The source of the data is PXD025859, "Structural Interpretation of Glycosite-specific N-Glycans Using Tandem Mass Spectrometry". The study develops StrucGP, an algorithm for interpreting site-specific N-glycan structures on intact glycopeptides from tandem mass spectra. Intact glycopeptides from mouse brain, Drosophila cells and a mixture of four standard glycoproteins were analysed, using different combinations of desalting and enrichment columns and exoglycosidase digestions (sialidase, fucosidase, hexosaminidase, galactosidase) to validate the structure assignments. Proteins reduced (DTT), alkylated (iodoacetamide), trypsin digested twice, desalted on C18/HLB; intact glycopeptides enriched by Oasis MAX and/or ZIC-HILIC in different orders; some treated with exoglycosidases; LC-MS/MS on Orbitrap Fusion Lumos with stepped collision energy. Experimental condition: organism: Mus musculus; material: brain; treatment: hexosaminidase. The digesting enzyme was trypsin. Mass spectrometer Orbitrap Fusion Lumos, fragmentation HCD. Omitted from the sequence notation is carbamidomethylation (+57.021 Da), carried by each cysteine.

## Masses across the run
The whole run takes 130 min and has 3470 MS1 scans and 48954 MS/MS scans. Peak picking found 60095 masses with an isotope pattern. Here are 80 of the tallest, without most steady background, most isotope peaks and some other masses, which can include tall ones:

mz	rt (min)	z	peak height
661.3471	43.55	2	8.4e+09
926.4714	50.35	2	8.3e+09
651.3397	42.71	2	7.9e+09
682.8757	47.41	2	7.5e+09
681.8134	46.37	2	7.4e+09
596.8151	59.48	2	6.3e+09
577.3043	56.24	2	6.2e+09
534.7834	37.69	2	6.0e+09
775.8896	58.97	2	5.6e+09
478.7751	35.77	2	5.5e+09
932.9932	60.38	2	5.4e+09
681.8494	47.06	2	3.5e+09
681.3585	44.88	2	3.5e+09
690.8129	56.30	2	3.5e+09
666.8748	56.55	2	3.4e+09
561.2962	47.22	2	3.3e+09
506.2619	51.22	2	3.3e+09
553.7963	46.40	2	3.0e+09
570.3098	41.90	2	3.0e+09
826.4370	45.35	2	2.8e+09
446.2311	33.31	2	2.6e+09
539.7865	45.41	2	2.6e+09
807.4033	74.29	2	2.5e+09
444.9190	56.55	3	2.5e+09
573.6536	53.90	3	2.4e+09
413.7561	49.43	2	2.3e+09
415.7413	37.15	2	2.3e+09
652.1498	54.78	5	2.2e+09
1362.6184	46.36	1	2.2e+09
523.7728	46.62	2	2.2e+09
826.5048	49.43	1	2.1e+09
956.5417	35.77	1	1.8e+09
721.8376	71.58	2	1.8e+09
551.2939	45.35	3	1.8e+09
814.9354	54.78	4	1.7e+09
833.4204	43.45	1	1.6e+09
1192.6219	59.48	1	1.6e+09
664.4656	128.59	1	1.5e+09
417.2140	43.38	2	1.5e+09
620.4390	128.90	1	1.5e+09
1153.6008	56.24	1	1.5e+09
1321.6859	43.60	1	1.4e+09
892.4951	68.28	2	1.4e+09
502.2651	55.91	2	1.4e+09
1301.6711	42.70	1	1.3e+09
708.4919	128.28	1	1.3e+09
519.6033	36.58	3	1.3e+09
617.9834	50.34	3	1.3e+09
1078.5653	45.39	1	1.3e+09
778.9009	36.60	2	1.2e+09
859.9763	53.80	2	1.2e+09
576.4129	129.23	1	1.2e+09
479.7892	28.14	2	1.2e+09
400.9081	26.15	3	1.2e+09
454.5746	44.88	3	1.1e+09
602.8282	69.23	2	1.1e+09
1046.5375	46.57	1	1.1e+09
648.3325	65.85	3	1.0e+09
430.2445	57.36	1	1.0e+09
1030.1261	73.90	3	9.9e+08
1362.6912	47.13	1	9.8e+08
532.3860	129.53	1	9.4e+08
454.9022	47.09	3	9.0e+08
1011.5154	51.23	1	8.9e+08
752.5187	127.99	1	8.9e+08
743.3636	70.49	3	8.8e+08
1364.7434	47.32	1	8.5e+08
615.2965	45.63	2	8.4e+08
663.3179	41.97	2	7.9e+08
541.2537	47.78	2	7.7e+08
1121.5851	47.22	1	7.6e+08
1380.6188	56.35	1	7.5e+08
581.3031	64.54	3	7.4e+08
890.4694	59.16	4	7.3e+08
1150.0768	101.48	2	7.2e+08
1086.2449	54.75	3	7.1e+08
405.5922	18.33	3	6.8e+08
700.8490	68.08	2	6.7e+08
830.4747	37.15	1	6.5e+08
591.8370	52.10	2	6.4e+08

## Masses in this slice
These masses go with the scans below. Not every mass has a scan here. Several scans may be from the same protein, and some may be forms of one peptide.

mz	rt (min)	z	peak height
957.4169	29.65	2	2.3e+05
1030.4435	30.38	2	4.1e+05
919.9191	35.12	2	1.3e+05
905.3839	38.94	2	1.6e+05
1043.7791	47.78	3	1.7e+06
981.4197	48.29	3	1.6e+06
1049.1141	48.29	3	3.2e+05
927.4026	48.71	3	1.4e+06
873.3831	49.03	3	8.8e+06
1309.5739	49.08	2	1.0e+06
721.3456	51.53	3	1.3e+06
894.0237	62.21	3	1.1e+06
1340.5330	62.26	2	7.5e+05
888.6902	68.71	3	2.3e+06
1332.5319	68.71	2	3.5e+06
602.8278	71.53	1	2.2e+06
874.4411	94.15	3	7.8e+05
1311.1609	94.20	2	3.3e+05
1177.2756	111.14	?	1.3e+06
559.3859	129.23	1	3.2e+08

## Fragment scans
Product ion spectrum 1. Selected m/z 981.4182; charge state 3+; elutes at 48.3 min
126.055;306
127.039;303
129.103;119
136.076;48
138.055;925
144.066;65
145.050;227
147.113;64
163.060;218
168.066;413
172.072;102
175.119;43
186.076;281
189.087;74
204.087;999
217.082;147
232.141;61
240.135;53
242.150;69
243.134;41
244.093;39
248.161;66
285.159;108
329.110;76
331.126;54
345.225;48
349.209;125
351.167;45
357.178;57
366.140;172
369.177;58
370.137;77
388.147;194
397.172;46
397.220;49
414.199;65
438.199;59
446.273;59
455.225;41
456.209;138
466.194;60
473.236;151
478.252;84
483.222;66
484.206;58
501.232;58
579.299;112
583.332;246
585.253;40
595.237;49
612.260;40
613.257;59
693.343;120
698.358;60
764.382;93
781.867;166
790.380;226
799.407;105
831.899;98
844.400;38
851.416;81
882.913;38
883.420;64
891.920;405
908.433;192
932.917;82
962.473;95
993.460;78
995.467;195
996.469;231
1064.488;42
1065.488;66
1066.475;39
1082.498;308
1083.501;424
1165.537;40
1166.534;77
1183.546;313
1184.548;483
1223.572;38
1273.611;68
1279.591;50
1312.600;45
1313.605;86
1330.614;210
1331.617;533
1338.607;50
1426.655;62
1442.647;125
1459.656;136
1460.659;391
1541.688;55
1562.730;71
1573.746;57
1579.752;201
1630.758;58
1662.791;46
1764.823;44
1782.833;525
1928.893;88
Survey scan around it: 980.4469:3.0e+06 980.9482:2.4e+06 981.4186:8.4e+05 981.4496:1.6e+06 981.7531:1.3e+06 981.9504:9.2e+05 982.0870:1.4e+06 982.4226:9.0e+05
Potential peptides:
1. IQDFN[+1362.4808]YTDHTLGR [probable, 90%]
Protein: Gamma-aminobutyric acid type B receptor subunit 2 (Gabbr2, Q80T41)
Peak assignments: imm(Y) = 136.076 | ox HexNAc fragment = 138.055 | ox HexNAc fragment = 144.066 | ox HexNAc-2H2O = 168.066 | y1 = 175.119 | ox HexNAc-H2O = 186.076 | int TD-CO = 189.087 | ox HexNAc = 204.087 | int TD = 217.082 | y2 = 232.141 | b2 = 242.150 | int QD = 244.093 | y3 = 345.225 | b3 = 357.178 | ox HexHexNAc = 366.140 | y4 = 446.273 | y5 = 583.332 | y6 = 698.358 | Y0++ = 790.380 | y7 = 799.407 | Y1++ = 891.920 | y8 = 962.473 | Y2++ = 993.460 | y10 = 1223.572 | b11-H2O = 1330.614 | y11 = 1338.607 | Y0 = 1579.752 | Y1 = 1782.833 | Y1+Fuc = 1928.893

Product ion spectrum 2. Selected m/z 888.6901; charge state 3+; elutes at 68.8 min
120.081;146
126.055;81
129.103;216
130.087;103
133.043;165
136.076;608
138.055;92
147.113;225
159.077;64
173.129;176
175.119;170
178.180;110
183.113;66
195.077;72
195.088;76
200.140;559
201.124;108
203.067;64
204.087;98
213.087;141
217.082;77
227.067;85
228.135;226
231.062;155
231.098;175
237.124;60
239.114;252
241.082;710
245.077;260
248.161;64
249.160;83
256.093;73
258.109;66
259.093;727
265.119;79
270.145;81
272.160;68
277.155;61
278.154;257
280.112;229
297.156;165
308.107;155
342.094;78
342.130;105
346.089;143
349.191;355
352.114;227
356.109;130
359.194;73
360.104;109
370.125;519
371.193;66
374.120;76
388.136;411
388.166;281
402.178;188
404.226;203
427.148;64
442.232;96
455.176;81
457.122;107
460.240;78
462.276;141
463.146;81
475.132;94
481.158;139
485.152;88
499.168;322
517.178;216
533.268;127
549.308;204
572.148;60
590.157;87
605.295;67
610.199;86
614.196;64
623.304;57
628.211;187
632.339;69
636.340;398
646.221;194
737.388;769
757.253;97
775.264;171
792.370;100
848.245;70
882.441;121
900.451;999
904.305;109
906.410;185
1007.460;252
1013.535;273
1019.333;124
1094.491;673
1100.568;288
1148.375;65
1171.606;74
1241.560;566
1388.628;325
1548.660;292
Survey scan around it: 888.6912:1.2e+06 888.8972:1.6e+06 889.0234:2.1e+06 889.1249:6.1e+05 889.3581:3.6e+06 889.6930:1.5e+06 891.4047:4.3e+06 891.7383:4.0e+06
Potential peptides:
1. EEEEEEEDEDDDASLYTSSLAMK [secure, 99%]
Protein: Phosphatase and actin regulator 1 (Phactr1, Q2M3X8)
Peak assignments: y1-H2O = 129.103 | y1-NH3 = 130.087 | imm(Y) = 136.076 | y1 = 147.113 | int AS = 159.077 | int SL-CO = 173.129 | int SL-H2O = 183.113 | int SL = 201.124 | int DD-CO = 203.067 | int ED-CO = 217.082 | int ED-H2O = 227.067 | int DD = 231.062 | a2 = 231.098 | int YT-CO = 237.124 | b2-H2O = 241.082 | int ED = 245.077 | int LY-CO = 249.160 | b2 = 259.093 | int YT = 265.119 | int ASL = 272.160 | int LY = 277.155 | y2 = 278.154 | int DED-H2O = 342.094 | int DDD = 346.089 | y3 = 349.191 | int EED-H2O = 356.109 | int SSLA = 359.194 | int DED = 360.104 | b3-H2O = 370.125 | int EED = 374.120 | b3 = 388.136 | y4 = 462.276 | int DEDD = 475.132 | b4-H2O = 499.168 | b4 = 517.178 | y5 = 549.308 | b5-H2O = 628.211 | y6 = 636.340 | b5 = 646.221 | y7 = 737.388 | b6-H2O = 757.253 | b6 = 775.264 | y8-H2O = 882.441 | y8 = 900.451 | b7 = 904.305 | y9 = 1013.535 | b8 = 1019.333 | y10 = 1100.568 | b9 = 1148.375 | y11 = 1171.606

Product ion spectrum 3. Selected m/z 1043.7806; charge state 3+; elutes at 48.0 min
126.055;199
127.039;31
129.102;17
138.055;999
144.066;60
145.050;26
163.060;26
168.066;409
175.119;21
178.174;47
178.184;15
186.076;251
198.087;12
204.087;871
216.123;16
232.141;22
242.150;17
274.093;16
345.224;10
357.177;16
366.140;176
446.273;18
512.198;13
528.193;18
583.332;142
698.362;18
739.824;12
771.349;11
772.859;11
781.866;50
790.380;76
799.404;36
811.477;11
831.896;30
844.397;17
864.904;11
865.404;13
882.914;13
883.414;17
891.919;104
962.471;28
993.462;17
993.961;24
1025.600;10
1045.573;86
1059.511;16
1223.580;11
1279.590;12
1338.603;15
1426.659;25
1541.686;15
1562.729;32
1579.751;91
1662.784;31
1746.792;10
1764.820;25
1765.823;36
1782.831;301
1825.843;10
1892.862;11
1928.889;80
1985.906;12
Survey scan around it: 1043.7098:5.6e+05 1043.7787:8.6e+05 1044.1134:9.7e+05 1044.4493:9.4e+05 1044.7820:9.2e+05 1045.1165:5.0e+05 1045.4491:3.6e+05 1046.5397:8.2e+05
Potential peptides:
1. IQDFNYTDHTLGR carrying about 1550 Da of N-glycan of unsettled composition [probable, 90%]
Protein: Gamma-aminobutyric acid type B receptor subunit 2 (Gabbr2, Q80T41)
Peak assignments: ox HexNAc fragment = 138.055 | ox HexNAc fragment = 144.066 | ox HexNAc-2H2O = 168.066 | y1 = 175.119 | ox HexNAc-H2O = 186.076 | ox HexNAc = 204.087 | y2 = 232.141 | b2 = 242.150 | y3 = 345.224 | b3 = 357.177 | ox HexHexNAc = 366.140 | y4 = 446.273 | ox HexHexNAcFuc = 512.198 | ox Hex2HexNAc = 528.193 | y5 = 583.332 | y6 = 698.362 | Y0++ = 790.380 | y7 = 799.404 | Y1++ = 891.919 | y8 = 962.471 | Y2++ = 993.462 | Y2++ iso1 = 993.961 | y10 = 1223.580 | y11 = 1338.603 | Y0 = 1579.751 | Y1 = 1782.831 | Y1+Fuc = 1928.889 | Y2 = 1985.906

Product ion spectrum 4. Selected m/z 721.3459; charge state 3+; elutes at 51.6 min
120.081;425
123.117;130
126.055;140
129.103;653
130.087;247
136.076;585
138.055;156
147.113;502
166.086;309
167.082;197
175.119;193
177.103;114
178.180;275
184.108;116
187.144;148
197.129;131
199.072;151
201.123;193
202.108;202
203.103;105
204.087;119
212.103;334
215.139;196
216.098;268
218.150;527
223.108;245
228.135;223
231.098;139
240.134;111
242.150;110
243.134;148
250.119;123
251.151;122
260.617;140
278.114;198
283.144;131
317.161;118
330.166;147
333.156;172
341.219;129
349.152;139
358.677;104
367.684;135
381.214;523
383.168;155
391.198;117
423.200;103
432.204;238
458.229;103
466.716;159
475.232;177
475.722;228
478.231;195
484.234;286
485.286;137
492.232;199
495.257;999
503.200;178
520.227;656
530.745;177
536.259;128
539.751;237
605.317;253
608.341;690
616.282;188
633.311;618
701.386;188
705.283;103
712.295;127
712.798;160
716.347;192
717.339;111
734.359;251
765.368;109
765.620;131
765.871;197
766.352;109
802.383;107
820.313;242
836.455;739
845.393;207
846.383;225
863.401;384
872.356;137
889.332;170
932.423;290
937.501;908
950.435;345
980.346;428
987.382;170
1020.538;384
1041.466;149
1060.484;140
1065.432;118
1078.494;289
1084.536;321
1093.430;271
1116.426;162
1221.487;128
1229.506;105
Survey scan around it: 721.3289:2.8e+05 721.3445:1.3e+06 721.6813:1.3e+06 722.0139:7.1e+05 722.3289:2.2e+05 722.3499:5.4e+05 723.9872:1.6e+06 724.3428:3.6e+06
Potential peptides:
1. LIPEEENTASENTEITSER [probable, 90%]
Protein: Remodeling and spacing factor 1 (RSF1, A0AAA9T3P5, Bos taurus)
Peak assignments: y1 = 175.119 | y6-H2O++ = 358.677 | y6++ = 367.684 | y3 = 391.198 | y8-NH3++ = 466.716 | y8++ = 475.232 | y4 = 492.232 | y9-H2O++ = 530.745 | y9++ = 539.751 | y5 = 605.317 | y6-H2O = 716.347 | y6-NH3 = 717.339 | y6 = 734.359 | y15-H2O++ = 846.383 | y8-NH3 = 932.423 | y9-H2O = 1060.484 | y9 = 1078.494 | b10 = 1084.536

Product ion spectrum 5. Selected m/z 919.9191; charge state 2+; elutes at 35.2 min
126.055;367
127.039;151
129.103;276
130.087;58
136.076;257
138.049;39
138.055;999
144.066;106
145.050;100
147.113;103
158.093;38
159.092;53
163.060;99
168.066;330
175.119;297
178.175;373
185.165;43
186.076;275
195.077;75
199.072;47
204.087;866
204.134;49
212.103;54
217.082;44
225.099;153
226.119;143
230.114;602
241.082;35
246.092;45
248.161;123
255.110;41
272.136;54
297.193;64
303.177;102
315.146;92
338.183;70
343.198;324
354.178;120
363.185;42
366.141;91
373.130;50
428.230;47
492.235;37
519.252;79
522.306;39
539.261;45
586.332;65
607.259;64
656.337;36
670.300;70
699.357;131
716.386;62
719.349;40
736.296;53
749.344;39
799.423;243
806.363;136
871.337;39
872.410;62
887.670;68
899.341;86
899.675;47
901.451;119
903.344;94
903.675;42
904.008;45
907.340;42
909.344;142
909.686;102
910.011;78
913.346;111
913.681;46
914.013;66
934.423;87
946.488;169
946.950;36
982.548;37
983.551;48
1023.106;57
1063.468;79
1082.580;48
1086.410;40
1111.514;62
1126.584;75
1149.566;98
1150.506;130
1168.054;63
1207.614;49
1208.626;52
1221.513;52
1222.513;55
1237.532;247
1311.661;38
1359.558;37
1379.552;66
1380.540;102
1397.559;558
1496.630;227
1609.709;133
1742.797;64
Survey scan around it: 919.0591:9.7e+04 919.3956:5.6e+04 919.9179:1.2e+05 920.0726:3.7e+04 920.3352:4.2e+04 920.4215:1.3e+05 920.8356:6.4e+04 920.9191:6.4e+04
Potential peptides:
1. TQLVCSSEQGTESEQR [secure, 99%]
Protein: AP-4 complex accessory subunit Tepsin (Tepsin, Q3U3N6)
Peak assignments: y1-NH3 = 158.093 | y1 = 175.119 | b2-H2O = 212.103 | b2 = 230.114 | y2 = 303.177 | b3 = 343.198 | y4 = 519.252 | y6 = 749.344 | y7 = 806.363 | y8 = 934.423 | y9 = 1063.468 | y10 = 1150.506 | y11 = 1237.532 | y12-H2O = 1379.552 | y12-NH3 = 1380.540 | y12 = 1397.559 | y13 = 1496.630 | y14 = 1609.709

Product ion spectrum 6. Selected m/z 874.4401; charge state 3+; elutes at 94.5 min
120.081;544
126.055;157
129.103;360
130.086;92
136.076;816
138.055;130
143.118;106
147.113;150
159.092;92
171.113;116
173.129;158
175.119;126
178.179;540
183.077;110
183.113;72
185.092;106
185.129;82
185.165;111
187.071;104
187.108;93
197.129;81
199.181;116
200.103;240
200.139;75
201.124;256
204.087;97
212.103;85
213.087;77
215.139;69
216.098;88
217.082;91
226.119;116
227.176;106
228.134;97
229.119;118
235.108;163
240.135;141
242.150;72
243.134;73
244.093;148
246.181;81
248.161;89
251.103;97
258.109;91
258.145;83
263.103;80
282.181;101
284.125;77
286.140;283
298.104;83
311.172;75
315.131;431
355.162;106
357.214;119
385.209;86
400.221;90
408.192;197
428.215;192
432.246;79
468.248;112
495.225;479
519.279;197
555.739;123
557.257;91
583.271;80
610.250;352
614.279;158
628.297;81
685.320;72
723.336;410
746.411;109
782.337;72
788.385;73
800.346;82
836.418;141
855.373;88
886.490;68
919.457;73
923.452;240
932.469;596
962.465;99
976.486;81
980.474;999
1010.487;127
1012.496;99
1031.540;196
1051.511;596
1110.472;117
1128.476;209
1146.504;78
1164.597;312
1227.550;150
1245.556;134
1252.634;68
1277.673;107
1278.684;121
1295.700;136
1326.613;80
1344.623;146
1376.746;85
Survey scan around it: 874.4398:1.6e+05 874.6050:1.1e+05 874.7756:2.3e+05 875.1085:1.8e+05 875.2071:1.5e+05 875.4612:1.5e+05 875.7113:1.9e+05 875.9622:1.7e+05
Potential peptides:
1. AQDIEAGDGTTSVVIIAGSLLDSCTK [secure, 99%]
Protein: T-complex protein 1 subunit delta (Cct4, P80315)
Peak assignments: y1-H2O = 129.103 | y1-NH3 = 130.086 | y1 = 147.113 | int SL-CO = 173.129 | b2-NH3 = 183.077 | int SL-H2O = 183.113 | int IA = 185.129 | int SV = 187.108 | int II-CO = 199.181 | b2 = 200.103 | int SL = 201.124 | int IE-CO = 215.139 | int AGS = 216.098 | int II = 227.176 | int DI = 229.119 | int GSL-H2O = 240.135 | int IAG = 242.150 | int IE = 243.134 | int QD = 244.093 | y2 = 248.161 | int EAG = 258.109 | int GSL = 258.145 | b3-NH3 = 298.104 | b3 = 315.131 | a4 = 400.221 | y3 = 408.192 | b4 = 428.215 | y4 = 495.225 | b5 = 557.257 | y5 = 610.250 | b6 = 628.297 | b7 = 685.320 | y6 = 723.336 | b8-H2O = 782.337 | b8 = 800.346 | y7 = 836.418 | y8 = 923.452 | y9-H2O = 962.465 | y9 = 980.474 | y10 = 1051.511 | b12-H2O = 1128.476 | b12 = 1146.504 | y11 = 1164.597 | b13-H2O = 1227.550 | b13 = 1245.556 | y12 = 1277.673 | y12 iso1 = 1278.684 | b14-H2O = 1326.613 | b14 = 1344.623 | y13 = 1376.746
Looks chimeric with: VADVSISEVTTLLGNVHSPVVEGYVGENISGEVK, 4+, precursor 875.21. Ions: b2 = 171.113 | y2 = 246.181 | b3 = 286.140 | b4 = 385.209 | y4 = 432.246 | y5 = 519.279 | y9 = 932.469 | y10 = 1031.540

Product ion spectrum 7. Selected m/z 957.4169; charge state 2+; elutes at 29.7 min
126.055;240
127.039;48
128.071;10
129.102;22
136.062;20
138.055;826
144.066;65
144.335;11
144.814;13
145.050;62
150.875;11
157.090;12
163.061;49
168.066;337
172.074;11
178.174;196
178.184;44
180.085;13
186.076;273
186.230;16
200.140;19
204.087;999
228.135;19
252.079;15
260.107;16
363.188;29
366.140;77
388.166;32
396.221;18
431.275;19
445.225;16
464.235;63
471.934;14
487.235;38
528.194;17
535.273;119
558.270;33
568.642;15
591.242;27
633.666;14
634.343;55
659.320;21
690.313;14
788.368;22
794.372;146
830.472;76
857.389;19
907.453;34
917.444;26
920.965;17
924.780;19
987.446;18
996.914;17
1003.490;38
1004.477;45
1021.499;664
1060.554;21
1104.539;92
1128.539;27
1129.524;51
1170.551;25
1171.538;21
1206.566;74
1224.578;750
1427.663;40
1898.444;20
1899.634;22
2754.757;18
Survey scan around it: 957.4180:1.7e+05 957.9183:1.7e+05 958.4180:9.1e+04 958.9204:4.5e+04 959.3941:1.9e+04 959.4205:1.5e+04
Potential peptides:
1. N[+892.3172]ICVATSEK [probable, 90%]
Protein: Metabotropic glutamate receptor 2 (Grm2, Q14BI2)
Peak assignments: y1-H2O = 129.102 | ox HexNAc fragment = 138.055 | ox HexNAc fragment = 144.066 | ox HexNAc-2H2O = 168.066 | ox HexNAc-H2O = 186.076 | a2 = 200.140 | ox HexNAc = 204.087 | b2 = 228.135 | int CV = 260.107 | y3 = 363.188 | ox HexHexNAc = 366.140 | b3 = 388.166 | y8-H2O++ = 445.225 | y4 = 464.235 | b4 = 487.235 | ox Hex2HexNAc = 528.194 | y5 = 535.273 | b5 = 558.270 | y6 = 634.343 | b6 = 659.320 | y7 = 794.372 | b8-H2O = 857.389 | y8 = 907.453 | Y0 = 1021.499 | Y1 = 1224.578 | Y2 = 1427.663

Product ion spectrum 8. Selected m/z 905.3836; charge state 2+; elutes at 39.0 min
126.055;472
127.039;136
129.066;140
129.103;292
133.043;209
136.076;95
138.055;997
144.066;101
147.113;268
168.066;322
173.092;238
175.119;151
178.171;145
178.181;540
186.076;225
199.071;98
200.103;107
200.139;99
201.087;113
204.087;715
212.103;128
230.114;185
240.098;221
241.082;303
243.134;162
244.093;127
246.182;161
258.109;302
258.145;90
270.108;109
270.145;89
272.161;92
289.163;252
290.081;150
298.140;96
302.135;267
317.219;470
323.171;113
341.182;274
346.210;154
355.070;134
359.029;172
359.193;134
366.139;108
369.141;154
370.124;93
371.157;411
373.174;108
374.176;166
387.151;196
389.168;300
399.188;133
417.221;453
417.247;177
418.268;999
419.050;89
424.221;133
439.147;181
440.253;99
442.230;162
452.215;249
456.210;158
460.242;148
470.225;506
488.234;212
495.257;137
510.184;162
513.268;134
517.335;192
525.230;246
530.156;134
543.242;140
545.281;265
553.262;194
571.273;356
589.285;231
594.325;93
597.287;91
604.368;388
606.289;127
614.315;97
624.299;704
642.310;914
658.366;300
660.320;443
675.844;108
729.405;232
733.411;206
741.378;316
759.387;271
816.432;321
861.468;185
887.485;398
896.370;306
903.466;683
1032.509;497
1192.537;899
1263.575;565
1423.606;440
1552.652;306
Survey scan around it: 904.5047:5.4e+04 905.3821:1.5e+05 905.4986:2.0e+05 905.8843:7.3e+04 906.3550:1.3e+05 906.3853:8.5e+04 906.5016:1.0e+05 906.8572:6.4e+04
Potential peptides:
1. QEECACESSALQGAGGR [secure, 99%]
Protein: Protrudin (Zfyve27, Q3TXX3)
Peak assignments: imm(C(cam)) = 133.043 | y1 = 175.119 | a2 = 230.114 | b2-H2O = 240.098 | b2-NH3 = 241.082 | b2 = 258.109 | int SAL = 272.161 | y3 = 289.163 | int SSAL = 359.193 | b3-H2O = 369.141 | b3-NH3 = 370.124 | b3 = 387.151 | y5 = 417.221 | b4-NH3 = 530.156 | y6 = 545.281 | y7 = 658.366 | y8 = 729.405 | y9 = 816.432 | prec-H2O++ = 896.370 | y10 = 903.466 | y11 = 1032.509 | y12 = 1192.537 | y13 = 1263.575 | y14 = 1423.606 | y15 = 1552.652

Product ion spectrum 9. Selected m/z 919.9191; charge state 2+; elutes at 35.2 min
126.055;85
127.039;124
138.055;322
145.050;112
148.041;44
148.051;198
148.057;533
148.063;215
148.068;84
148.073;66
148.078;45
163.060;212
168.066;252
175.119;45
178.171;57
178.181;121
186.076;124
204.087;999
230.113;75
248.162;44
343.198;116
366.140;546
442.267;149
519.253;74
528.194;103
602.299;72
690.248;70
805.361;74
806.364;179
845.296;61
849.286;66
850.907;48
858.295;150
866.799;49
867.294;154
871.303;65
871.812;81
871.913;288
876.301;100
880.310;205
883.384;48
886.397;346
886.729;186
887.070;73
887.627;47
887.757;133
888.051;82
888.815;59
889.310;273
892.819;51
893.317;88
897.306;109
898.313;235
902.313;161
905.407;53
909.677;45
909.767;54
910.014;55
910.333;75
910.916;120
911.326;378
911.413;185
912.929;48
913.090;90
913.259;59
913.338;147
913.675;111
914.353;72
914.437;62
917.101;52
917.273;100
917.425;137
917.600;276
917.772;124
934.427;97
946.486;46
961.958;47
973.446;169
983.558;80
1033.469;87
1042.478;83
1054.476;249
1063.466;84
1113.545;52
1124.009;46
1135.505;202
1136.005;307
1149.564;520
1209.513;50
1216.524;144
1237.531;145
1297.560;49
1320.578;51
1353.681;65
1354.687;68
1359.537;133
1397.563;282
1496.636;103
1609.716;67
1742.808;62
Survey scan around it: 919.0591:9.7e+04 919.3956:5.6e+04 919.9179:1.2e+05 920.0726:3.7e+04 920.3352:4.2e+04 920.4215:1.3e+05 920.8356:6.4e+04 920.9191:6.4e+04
Same precursor as scan 5 and at about the same time. Shared peaks include scan 5's y4, y7, y8, y9, y11, y12, y13 and y14.
Potential peptides:
1. TQLVCSSEQGTESEQR [probable, 90%]
Protein: AP-4 complex accessory subunit Tepsin (Tepsin, Q3U3N6)
Peak assignments: y1 = 175.119 | b2 = 230.113 | b3 = 343.198 | b4 = 442.267 | y4 = 519.253 | b5 = 602.299 | y14++ = 805.361 | y7 = 806.364 | b8 = 905.407 | prec-H2O++ = 910.916 | prec-H2O++ iso1 = 911.413 | y8 = 934.427 | b9 = 1033.469 | y9 = 1063.466 | y11 = 1237.531 | b12 = 1320.578 | y12 = 1397.563 | y13 = 1496.636 | y14 = 1609.716

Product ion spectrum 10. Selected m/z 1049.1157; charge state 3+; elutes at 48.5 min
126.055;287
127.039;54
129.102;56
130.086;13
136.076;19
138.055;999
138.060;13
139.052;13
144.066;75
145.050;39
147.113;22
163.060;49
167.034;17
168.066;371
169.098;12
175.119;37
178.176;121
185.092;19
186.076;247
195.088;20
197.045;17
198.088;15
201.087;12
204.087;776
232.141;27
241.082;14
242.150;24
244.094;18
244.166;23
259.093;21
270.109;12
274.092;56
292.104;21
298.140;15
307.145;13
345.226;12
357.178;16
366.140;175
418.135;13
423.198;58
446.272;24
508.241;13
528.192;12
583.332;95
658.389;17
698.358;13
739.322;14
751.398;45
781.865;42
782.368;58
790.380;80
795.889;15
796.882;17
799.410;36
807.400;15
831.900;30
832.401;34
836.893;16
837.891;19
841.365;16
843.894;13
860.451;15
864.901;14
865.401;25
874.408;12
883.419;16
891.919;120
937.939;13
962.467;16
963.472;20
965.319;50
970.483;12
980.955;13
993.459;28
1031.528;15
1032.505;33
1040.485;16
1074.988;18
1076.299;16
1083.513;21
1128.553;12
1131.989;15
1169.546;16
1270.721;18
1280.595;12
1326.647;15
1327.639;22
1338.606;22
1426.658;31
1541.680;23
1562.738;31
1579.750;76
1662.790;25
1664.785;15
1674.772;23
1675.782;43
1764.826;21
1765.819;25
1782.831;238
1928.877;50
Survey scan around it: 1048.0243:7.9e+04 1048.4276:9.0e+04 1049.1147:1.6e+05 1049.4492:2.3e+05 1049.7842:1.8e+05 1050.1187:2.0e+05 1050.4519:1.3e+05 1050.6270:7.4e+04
Potential peptides:
1. IQDFNYTDHTLGR with an N-glycan of about 1566 Da, composition not settled [probable, 90%]
Protein: Gamma-aminobutyric acid type B receptor subunit 2 (Gabbr2, Q80T41)
Peak assignments: imm(Y) = 136.076 | ox HexNAc fragment = 138.055 | ox HexNAc fragment = 144.066 | ox HexNAc-2H2O = 168.066 | y1 = 175.119 | ox HexNAc-H2O = 186.076 | ox HexNAc = 204.087 | y2 = 232.141 | b2 = 242.150 | int QD = 244.094 | y3 = 345.226 | b3 = 357.178 | ox HexHexNAc = 366.140 | y4 = 446.272 | ox Hex2HexNAc = 528.192 | y5 = 583.332 | y6 = 698.358 | Y0++ = 790.380 | y7 = 799.410 | Y1++ = 891.919 | y8 = 962.467 | y8 iso1 = 963.472 | Y2++ = 993.459 | y11 = 1338.606 | Y0 = 1579.750 | Y1 = 1782.831 | Y1+Fuc = 1928.877

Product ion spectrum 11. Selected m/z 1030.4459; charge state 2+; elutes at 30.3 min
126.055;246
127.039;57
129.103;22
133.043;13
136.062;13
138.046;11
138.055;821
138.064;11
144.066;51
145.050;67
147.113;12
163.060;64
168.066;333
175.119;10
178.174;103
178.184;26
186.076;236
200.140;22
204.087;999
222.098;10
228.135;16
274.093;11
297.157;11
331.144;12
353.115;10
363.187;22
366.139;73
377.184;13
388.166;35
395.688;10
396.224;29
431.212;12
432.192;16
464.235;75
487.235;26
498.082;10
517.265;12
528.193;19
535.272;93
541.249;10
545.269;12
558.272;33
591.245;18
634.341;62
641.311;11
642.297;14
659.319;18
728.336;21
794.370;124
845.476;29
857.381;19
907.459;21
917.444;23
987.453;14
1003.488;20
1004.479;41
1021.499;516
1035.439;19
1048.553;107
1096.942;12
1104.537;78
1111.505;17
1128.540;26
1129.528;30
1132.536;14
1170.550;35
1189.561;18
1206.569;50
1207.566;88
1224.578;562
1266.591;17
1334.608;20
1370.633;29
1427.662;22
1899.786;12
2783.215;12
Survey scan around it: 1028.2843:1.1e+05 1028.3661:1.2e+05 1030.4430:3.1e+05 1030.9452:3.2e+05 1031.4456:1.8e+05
Potential peptides:
1. N[+1038.3751]ICVATSEK [probable, 90%]
Protein: Metabotropic glutamate receptor 2 (Grm2, Q14BI2)
Peak assignments: y1-H2O = 129.103 | imm(C(cam)) = 133.043 | ox HexNAc fragment = 138.055 | ox HexNAc fragment = 144.066 | y1 = 147.113 | ox HexNAc-2H2O = 168.066 | ox HexNAc-H2O = 186.076 | a2 = 200.140 | ox HexNAc = 204.087 | b2 = 228.135 | int CVA = 331.144 | y3 = 363.187 | ox HexHexNAc = 366.139 | b3 = 388.166 | int CVAT = 432.192 | y4 = 464.235 | b4 = 487.235 | y5-H2O = 517.265 | ox Hex2HexNAc = 528.193 | y5 = 535.272 | b5-NH3 = 541.249 | b5 = 558.272 | y6 = 634.341 | b6-H2O = 641.311 | b6-NH3 = 642.297 | b6 = 659.319 | b7-H2O = 728.336 | y7 = 794.370 | b8-H2O = 857.381 | y8 = 907.459 | Y0 = 1021.499 | Y1 = 1224.578 | Y1+Fuc = 1370.633 | Y2 = 1427.662

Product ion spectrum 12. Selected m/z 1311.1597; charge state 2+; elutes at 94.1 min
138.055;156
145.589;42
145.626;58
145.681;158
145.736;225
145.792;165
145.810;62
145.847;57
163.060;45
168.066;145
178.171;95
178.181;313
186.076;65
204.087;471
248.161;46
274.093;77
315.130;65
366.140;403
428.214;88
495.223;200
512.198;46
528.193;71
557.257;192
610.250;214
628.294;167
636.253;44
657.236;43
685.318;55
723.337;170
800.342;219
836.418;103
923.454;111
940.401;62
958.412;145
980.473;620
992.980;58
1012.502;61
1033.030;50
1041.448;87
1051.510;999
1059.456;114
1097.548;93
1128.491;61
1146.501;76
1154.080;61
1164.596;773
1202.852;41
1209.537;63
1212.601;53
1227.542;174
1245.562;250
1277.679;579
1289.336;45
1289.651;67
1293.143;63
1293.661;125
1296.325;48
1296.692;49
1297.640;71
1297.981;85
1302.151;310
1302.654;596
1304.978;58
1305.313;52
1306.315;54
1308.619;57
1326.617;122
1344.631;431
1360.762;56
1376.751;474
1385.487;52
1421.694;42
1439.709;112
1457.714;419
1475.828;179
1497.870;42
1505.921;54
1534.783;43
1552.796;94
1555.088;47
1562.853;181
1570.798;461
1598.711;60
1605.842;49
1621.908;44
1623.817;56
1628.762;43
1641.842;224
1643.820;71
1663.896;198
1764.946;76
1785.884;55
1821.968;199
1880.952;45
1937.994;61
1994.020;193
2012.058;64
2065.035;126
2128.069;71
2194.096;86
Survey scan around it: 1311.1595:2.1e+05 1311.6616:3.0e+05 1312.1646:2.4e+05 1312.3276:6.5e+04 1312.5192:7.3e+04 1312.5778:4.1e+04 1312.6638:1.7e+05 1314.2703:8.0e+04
Same neutral mass as scan 6, in a different charge state and at about the same time. Shared peaks include that scan's y6, y7, y8, y9, y10, y11, y12 and y13.
Potential peptides:
1. AQDIEAGDGTTSVVIIAGSLLDSCTK [secure, 99%]
Protein: T-complex protein 1 subunit delta (Cct4, P80315)
Peak assignments: y2 = 248.161 | b3 = 315.130 | b4 = 428.214 | y4 = 495.223 | b5 = 557.257 | y5 = 610.250 | b6 = 628.294 | b7 = 685.318 | y6 = 723.337 | b8 = 800.342 | y7 = 836.418 | y8 = 923.454 | b10-H2O = 940.401 | b10 = 958.412 | y9 = 980.473 | y21++ = 1033.030 | b11-H2O = 1041.448 | y10 = 1051.510 | b11 = 1059.456 | y22++ = 1097.548 | b12-H2O = 1128.491 | b12 = 1146.501 | y11 = 1164.596 | b13-H2O = 1227.542 | b13 = 1245.562 | y12 = 1277.679 | prec-H2O++ = 1302.151 | prec-H2O++ iso1 = 1302.654 | b14-H2O = 1326.617 | b14 = 1344.631 | y13 = 1376.751 | b15-H2O = 1439.709 | b15 = 1457.714 | y14 = 1475.828 | b16-H2O = 1552.796 | y15 = 1562.853 | b16 = 1570.798 | b17-H2O = 1623.817 | b17 = 1641.842 | y16 = 1663.896 | y17 = 1764.946 | b19 = 1785.884 | y18 = 1821.968 | b20-H2O = 1880.952 | y20 = 1994.020 | b21 = 2012.058 | y21 = 2065.035 | y22 = 2194.096

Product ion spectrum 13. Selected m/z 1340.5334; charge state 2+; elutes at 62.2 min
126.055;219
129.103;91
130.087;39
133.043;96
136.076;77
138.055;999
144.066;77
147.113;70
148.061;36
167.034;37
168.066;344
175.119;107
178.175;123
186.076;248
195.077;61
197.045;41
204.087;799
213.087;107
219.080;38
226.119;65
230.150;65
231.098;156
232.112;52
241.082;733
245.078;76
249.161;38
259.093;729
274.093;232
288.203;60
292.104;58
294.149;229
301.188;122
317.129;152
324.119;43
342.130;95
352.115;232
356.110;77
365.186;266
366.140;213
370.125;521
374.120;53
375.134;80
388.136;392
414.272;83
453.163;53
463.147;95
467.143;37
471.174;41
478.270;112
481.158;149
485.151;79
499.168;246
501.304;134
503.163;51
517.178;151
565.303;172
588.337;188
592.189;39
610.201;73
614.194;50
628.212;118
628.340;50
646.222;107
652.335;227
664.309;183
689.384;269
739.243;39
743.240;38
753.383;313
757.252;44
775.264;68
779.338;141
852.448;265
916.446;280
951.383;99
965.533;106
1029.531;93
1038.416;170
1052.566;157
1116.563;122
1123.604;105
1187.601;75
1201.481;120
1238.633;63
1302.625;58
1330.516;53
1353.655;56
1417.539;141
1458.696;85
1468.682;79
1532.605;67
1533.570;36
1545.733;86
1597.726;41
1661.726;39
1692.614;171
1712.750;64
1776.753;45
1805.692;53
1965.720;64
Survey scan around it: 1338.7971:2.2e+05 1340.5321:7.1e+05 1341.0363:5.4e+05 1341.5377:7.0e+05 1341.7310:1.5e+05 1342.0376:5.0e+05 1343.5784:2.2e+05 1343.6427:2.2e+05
Relative to scan 2, the neutral mass is about 16.00 Da heavier. Shared peaks include scan 2's b2, b3, b4, b5, b6 and y1. Shifted by that mass: that scan's y2 to 294.149, y3 to 365.186, y4 to 478.270, y5 to 565.303, y6 to 652.335.
Potential peptides:
1. EEEEEEEDEDDDASLYTSSLAM[+15.9949]K [secure, 99%]
Protein: Phosphatase and actin regulator 1 (Phactr1, Q2M3X8)
Peak assignments: y1-H2O = 129.103 | y1-NH3 = 130.087 | imm(Y) = 136.076 | y1 = 147.113 | y2-CH4SO = 230.150 | a2 = 231.098 | b2-H2O = 241.082 | b2 = 259.093 | y2 = 294.149 | y3-CH4SO = 301.188 | int EED-H2O = 356.110 | y3 = 365.186 | b3-H2O = 370.125 | int EED = 374.120 | b3 = 388.136 | y4-CH4SO = 414.272 | y4 = 478.270 | b4-H2O = 499.168 | y5-CH4SO = 501.304 | int EEED = 503.163 | b4 = 517.178 | y5 = 565.303 | y6-CH4SO = 588.337 | b5-H2O = 628.212 | b5 = 646.222 | y6 = 652.335 | y7-CH4SO = 689.384 | y7 = 753.383 | b6-H2O = 757.252 | b6 = 775.264 | y8-CH4SO = 852.448 | y8 = 916.446 | y9-CH4SO = 965.533 | y9 = 1029.531 | y10-CH4SO = 1052.566 | y10 = 1116.563 | y11-CH4SO = 1123.604 | y11 = 1187.601 | y12-CH4SO = 1238.633 | y12 = 1302.625 | y13-CH4SO = 1353.655 | y14-CH4SO = 1468.682 | y15-CH4SO = 1597.726 | y15 = 1661.726 | y16-CH4SO = 1712.750 | y16 = 1776.753
Looks chimeric with: GVCVDGQCICDSEYSGDDCSELR, 2+, precursor 1341.03. Ions: y1 = 175.119 | y2 = 288.203 | b3 = 317.129 | y5 = 664.309 | y6 = 779.338 | y8 = 951.383 | y9 = 1038.416 | y10 = 1201.481 | y11 = 1330.516 | y14 = 1692.614 | y15 = 1805.692 | y16 = 1965.720

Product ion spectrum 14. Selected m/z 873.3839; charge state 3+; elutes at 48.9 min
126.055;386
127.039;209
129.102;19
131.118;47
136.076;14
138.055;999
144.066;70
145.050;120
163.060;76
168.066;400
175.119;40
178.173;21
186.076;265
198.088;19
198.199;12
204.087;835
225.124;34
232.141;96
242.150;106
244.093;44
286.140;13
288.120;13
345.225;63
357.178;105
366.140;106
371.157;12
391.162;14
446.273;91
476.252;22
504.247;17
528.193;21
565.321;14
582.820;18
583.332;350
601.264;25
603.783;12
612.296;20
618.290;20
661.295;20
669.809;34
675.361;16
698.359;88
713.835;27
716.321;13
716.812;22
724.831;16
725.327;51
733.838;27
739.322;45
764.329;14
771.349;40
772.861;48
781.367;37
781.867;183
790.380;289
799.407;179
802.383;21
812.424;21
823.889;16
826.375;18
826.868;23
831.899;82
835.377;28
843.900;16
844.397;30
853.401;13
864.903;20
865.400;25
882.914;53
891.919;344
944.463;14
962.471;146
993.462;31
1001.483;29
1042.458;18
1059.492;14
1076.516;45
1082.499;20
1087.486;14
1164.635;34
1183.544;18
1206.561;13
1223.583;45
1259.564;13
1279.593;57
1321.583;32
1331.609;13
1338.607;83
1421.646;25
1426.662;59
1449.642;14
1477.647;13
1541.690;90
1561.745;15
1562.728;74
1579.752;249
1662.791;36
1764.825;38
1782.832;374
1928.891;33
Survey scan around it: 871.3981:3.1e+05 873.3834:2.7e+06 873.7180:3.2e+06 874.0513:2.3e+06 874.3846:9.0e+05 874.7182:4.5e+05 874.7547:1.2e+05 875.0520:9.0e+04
Potential peptides:
1. IQDFN[+1038.3751]YTDHTLGR [probable, 90%]
Protein: Gamma-aminobutyric acid type B receptor subunit 2 (Gabbr2, Q80T41)
Peak assignments: imm(Y) = 136.076 | ox HexNAc fragment = 138.055 | ox HexNAc fragment = 144.066 | ox HexNAc-2H2O = 168.066 | y1 = 175.119 | ox HexNAc-H2O = 186.076 | ox HexNAc = 204.087 | b2-NH3 = 225.124 | y2 = 232.141 | b2 = 242.150 | int QD = 244.093 | y3 = 345.225 | b3 = 357.178 | ox HexHexNAc = 366.140 | int QDF = 391.162 | y4 = 446.273 | a4 = 476.252 | b4 = 504.247 | ox Hex2HexNAc = 528.193 | y5-H2O = 565.321 | y5 = 583.332 | b5-NH3 = 601.264 | y10-NH3++ = 603.783 | y10++ = 612.296 | b5 = 618.290 | y11-NH3++ = 661.295 | y11++ = 669.809 | y6 = 698.359 | y12-H2O++ = 724.831 | y12-NH3++ = 725.327 | y12++ = 733.838 | b6-NH3 = 764.329 | Y0++ = 790.380 | y7 = 799.407 | Y1++ = 891.919 | y8-H2O = 944.463 | y8 = 962.471 | Y2++ = 993.462 | y9-NH3 = 1059.492 | y9 = 1076.516 | y10-NH3 = 1206.561 | y10 = 1223.583 | y11-NH3 = 1321.583 | y11 = 1338.607 | y12-NH3 = 1449.642 | Y0 = 1579.752 | Y1 = 1782.832 | Y1+Fuc = 1928.891

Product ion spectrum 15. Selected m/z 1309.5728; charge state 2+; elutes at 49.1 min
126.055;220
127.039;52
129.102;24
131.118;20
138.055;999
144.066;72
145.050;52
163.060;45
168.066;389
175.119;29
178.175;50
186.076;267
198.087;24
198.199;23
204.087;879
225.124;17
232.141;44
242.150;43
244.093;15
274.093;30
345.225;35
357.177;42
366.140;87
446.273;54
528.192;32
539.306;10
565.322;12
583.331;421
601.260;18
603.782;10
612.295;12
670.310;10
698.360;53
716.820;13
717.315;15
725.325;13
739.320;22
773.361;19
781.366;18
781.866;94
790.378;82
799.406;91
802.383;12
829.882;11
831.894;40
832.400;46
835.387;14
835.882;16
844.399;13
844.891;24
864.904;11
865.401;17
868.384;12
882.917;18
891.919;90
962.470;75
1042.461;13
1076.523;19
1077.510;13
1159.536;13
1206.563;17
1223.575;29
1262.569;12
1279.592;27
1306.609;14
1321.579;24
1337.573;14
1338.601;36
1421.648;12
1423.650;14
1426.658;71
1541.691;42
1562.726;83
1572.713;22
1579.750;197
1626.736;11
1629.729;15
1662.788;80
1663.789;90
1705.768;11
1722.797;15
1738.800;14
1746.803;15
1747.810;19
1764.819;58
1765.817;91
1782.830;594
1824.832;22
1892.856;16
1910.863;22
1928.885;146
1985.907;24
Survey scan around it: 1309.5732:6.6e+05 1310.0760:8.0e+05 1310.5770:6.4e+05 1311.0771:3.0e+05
Potential peptides:
1. IQDFN[+1038.3751]YTDHTLGR [probable, 90%]
Protein: Gamma-aminobutyric acid type B receptor subunit 2 (Gabbr2, Q80T41)
Peak assignments: ox HexNAc fragment = 138.055 | ox HexNAc fragment = 144.066 | ox HexNAc-2H2O = 168.066 | y1 = 175.119 | ox HexNAc-H2O = 186.076 | ox HexNAc = 204.087 | b2-NH3 = 225.124 | y2 = 232.141 | b2 = 242.150 | int QD = 244.093 | y3 = 345.225 | b3 = 357.177 | ox HexHexNAc = 366.140 | y4 = 446.273 | ox Hex2HexNAc = 528.192 | y5-H2O = 565.322 | y5 = 583.331 | b5-NH3 = 601.260 | y10-NH3++ = 603.782 | y10++ = 612.295 | y6 = 698.360 | y12-NH3++ = 725.325 | Y0++ = 790.378 | y7 = 799.406 | Y1++ = 891.919 | y8 = 962.470 | y10-NH3 = 1206.563 | y10 = 1223.575 | y11-NH3 = 1321.579 | y11 = 1338.601 | Y0 = 1579.750 | Y1 = 1782.830 | Y1+Fuc = 1928.885 | Y2 = 1985.907

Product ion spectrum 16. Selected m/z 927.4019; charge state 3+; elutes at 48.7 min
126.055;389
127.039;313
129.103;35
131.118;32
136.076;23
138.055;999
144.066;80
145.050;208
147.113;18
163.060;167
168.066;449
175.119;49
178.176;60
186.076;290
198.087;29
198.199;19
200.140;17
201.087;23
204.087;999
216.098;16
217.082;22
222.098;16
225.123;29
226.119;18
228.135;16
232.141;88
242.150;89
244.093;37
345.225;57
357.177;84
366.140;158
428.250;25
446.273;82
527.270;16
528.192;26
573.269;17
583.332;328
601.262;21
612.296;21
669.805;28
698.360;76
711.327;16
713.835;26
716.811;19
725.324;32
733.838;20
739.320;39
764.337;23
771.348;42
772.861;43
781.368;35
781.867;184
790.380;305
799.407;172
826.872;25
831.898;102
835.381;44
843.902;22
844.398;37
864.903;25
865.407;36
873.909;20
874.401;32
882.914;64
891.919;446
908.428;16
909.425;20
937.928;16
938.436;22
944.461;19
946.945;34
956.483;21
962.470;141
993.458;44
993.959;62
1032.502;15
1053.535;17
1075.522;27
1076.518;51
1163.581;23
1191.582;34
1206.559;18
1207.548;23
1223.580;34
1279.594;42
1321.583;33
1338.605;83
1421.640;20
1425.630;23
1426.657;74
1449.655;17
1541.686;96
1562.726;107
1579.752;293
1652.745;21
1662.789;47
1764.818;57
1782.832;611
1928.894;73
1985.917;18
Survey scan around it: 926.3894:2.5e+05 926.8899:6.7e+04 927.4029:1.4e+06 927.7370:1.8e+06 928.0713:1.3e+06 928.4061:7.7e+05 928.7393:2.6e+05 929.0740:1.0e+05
Potential peptides:
1. IQDFN[+1200.4280]YTDHTLGR [probable, 90%]
Protein: Gamma-aminobutyric acid type B receptor subunit 2 (Gabbr2, Q80T41)
Peak assignments: imm(Y) = 136.076 | ox HexNAc fragment = 138.055 | ox HexNAc fragment = 144.066 | ox HexNAc-2H2O = 168.066 | y1 = 175.119 | ox HexNAc-H2O = 186.076 | ox HexNAc = 204.087 | int QD-CO = 216.098 | int TD = 217.082 | b2-NH3 = 225.123 | y2 = 232.141 | b2 = 242.150 | int QD = 244.093 | y3 = 345.225 | b3 = 357.177 | ox HexHexNAc = 366.140 | y4 = 446.273 | ox Hex2HexNAc = 528.192 | y5 = 583.332 | b5-NH3 = 601.262 | y10++ = 612.296 | y11++ = 669.805 | y6 = 698.360 | Y2+Fuc+++ = 711.327 | y12-NH3++ = 725.324 | y12++ = 733.838 | Y0++ = 790.380 | y7 = 799.407 | Y1++ = 891.919 | y8-H2O = 944.461 | y8 = 962.470 | Y2++ = 993.458 | Y2++ iso1 = 993.959 | y9 = 1076.518 | y10-NH3 = 1206.559 | y10 = 1223.580 | y11-NH3 = 1321.583 | y11 = 1338.605 | Y0 = 1579.752 | Y1 = 1782.832 | Y1+Fuc = 1928.894 | Y2 = 1985.917

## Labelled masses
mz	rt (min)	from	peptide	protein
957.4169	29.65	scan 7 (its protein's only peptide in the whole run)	N[+892.3172]ICVATSEK	Grm2 (rests on one peptide)
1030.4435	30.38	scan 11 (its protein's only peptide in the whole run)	N[+1038.3751]ICVATSEK	Grm2 (rests on one peptide)
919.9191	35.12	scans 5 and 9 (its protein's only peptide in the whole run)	TQLVCSSEQGTESEQR	Tepsin (rests on one peptide)
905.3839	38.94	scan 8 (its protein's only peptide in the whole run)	QEECACESSALQGAGGR	Zfyve27 (rests on one peptide)
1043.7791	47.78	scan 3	IQDFNYTDHTLGR with an N-glycan of about 1550 Da, composition not settled	Gabbr2
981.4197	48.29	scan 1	IQDFN[+1362.4808]YTDHTLGR	Gabbr2
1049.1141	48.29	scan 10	IQDFNYTDHTLGR, glycosylated (about 1566 Da of glycan, composition uncertain)	Gabbr2
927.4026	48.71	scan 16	IQDFN[+1200.4280]YTDHTLGR	Gabbr2
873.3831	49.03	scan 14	IQDFN[+1038.3751]YTDHTLGR	Gabbr2
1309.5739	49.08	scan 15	IQDFN[+1038.3751]YTDHTLGR	Gabbr2
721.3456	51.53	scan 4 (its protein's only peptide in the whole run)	LIPEEENTASENTEITSER	RSF1 (rests on one peptide)
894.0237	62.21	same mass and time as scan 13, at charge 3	EEEEEEEDEDDDASLYTSSLAM[+15.9949]K	Phactr1
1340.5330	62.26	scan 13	EEEEEEEDEDDDASLYTSSLAM[+15.9949]K	Phactr1
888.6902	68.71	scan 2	EEEEEEEDEDDDASLYTSSLAMK	Phactr1
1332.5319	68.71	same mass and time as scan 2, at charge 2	EEEEEEEDEDDDASLYTSSLAMK	Phactr1
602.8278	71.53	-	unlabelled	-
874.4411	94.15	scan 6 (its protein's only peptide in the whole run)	AQDIEAGDGTTSVVIIAGSLLDSCTK	Cct4 (rests on one peptide)
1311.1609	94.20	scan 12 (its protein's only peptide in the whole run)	AQDIEAGDGTTSVVIIAGSLLDSCTK	Cct4 (rests on one peptide)
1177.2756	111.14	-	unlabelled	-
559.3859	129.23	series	likely a PEG-type polymer or detergent, one of a series with steps of C2H4O	-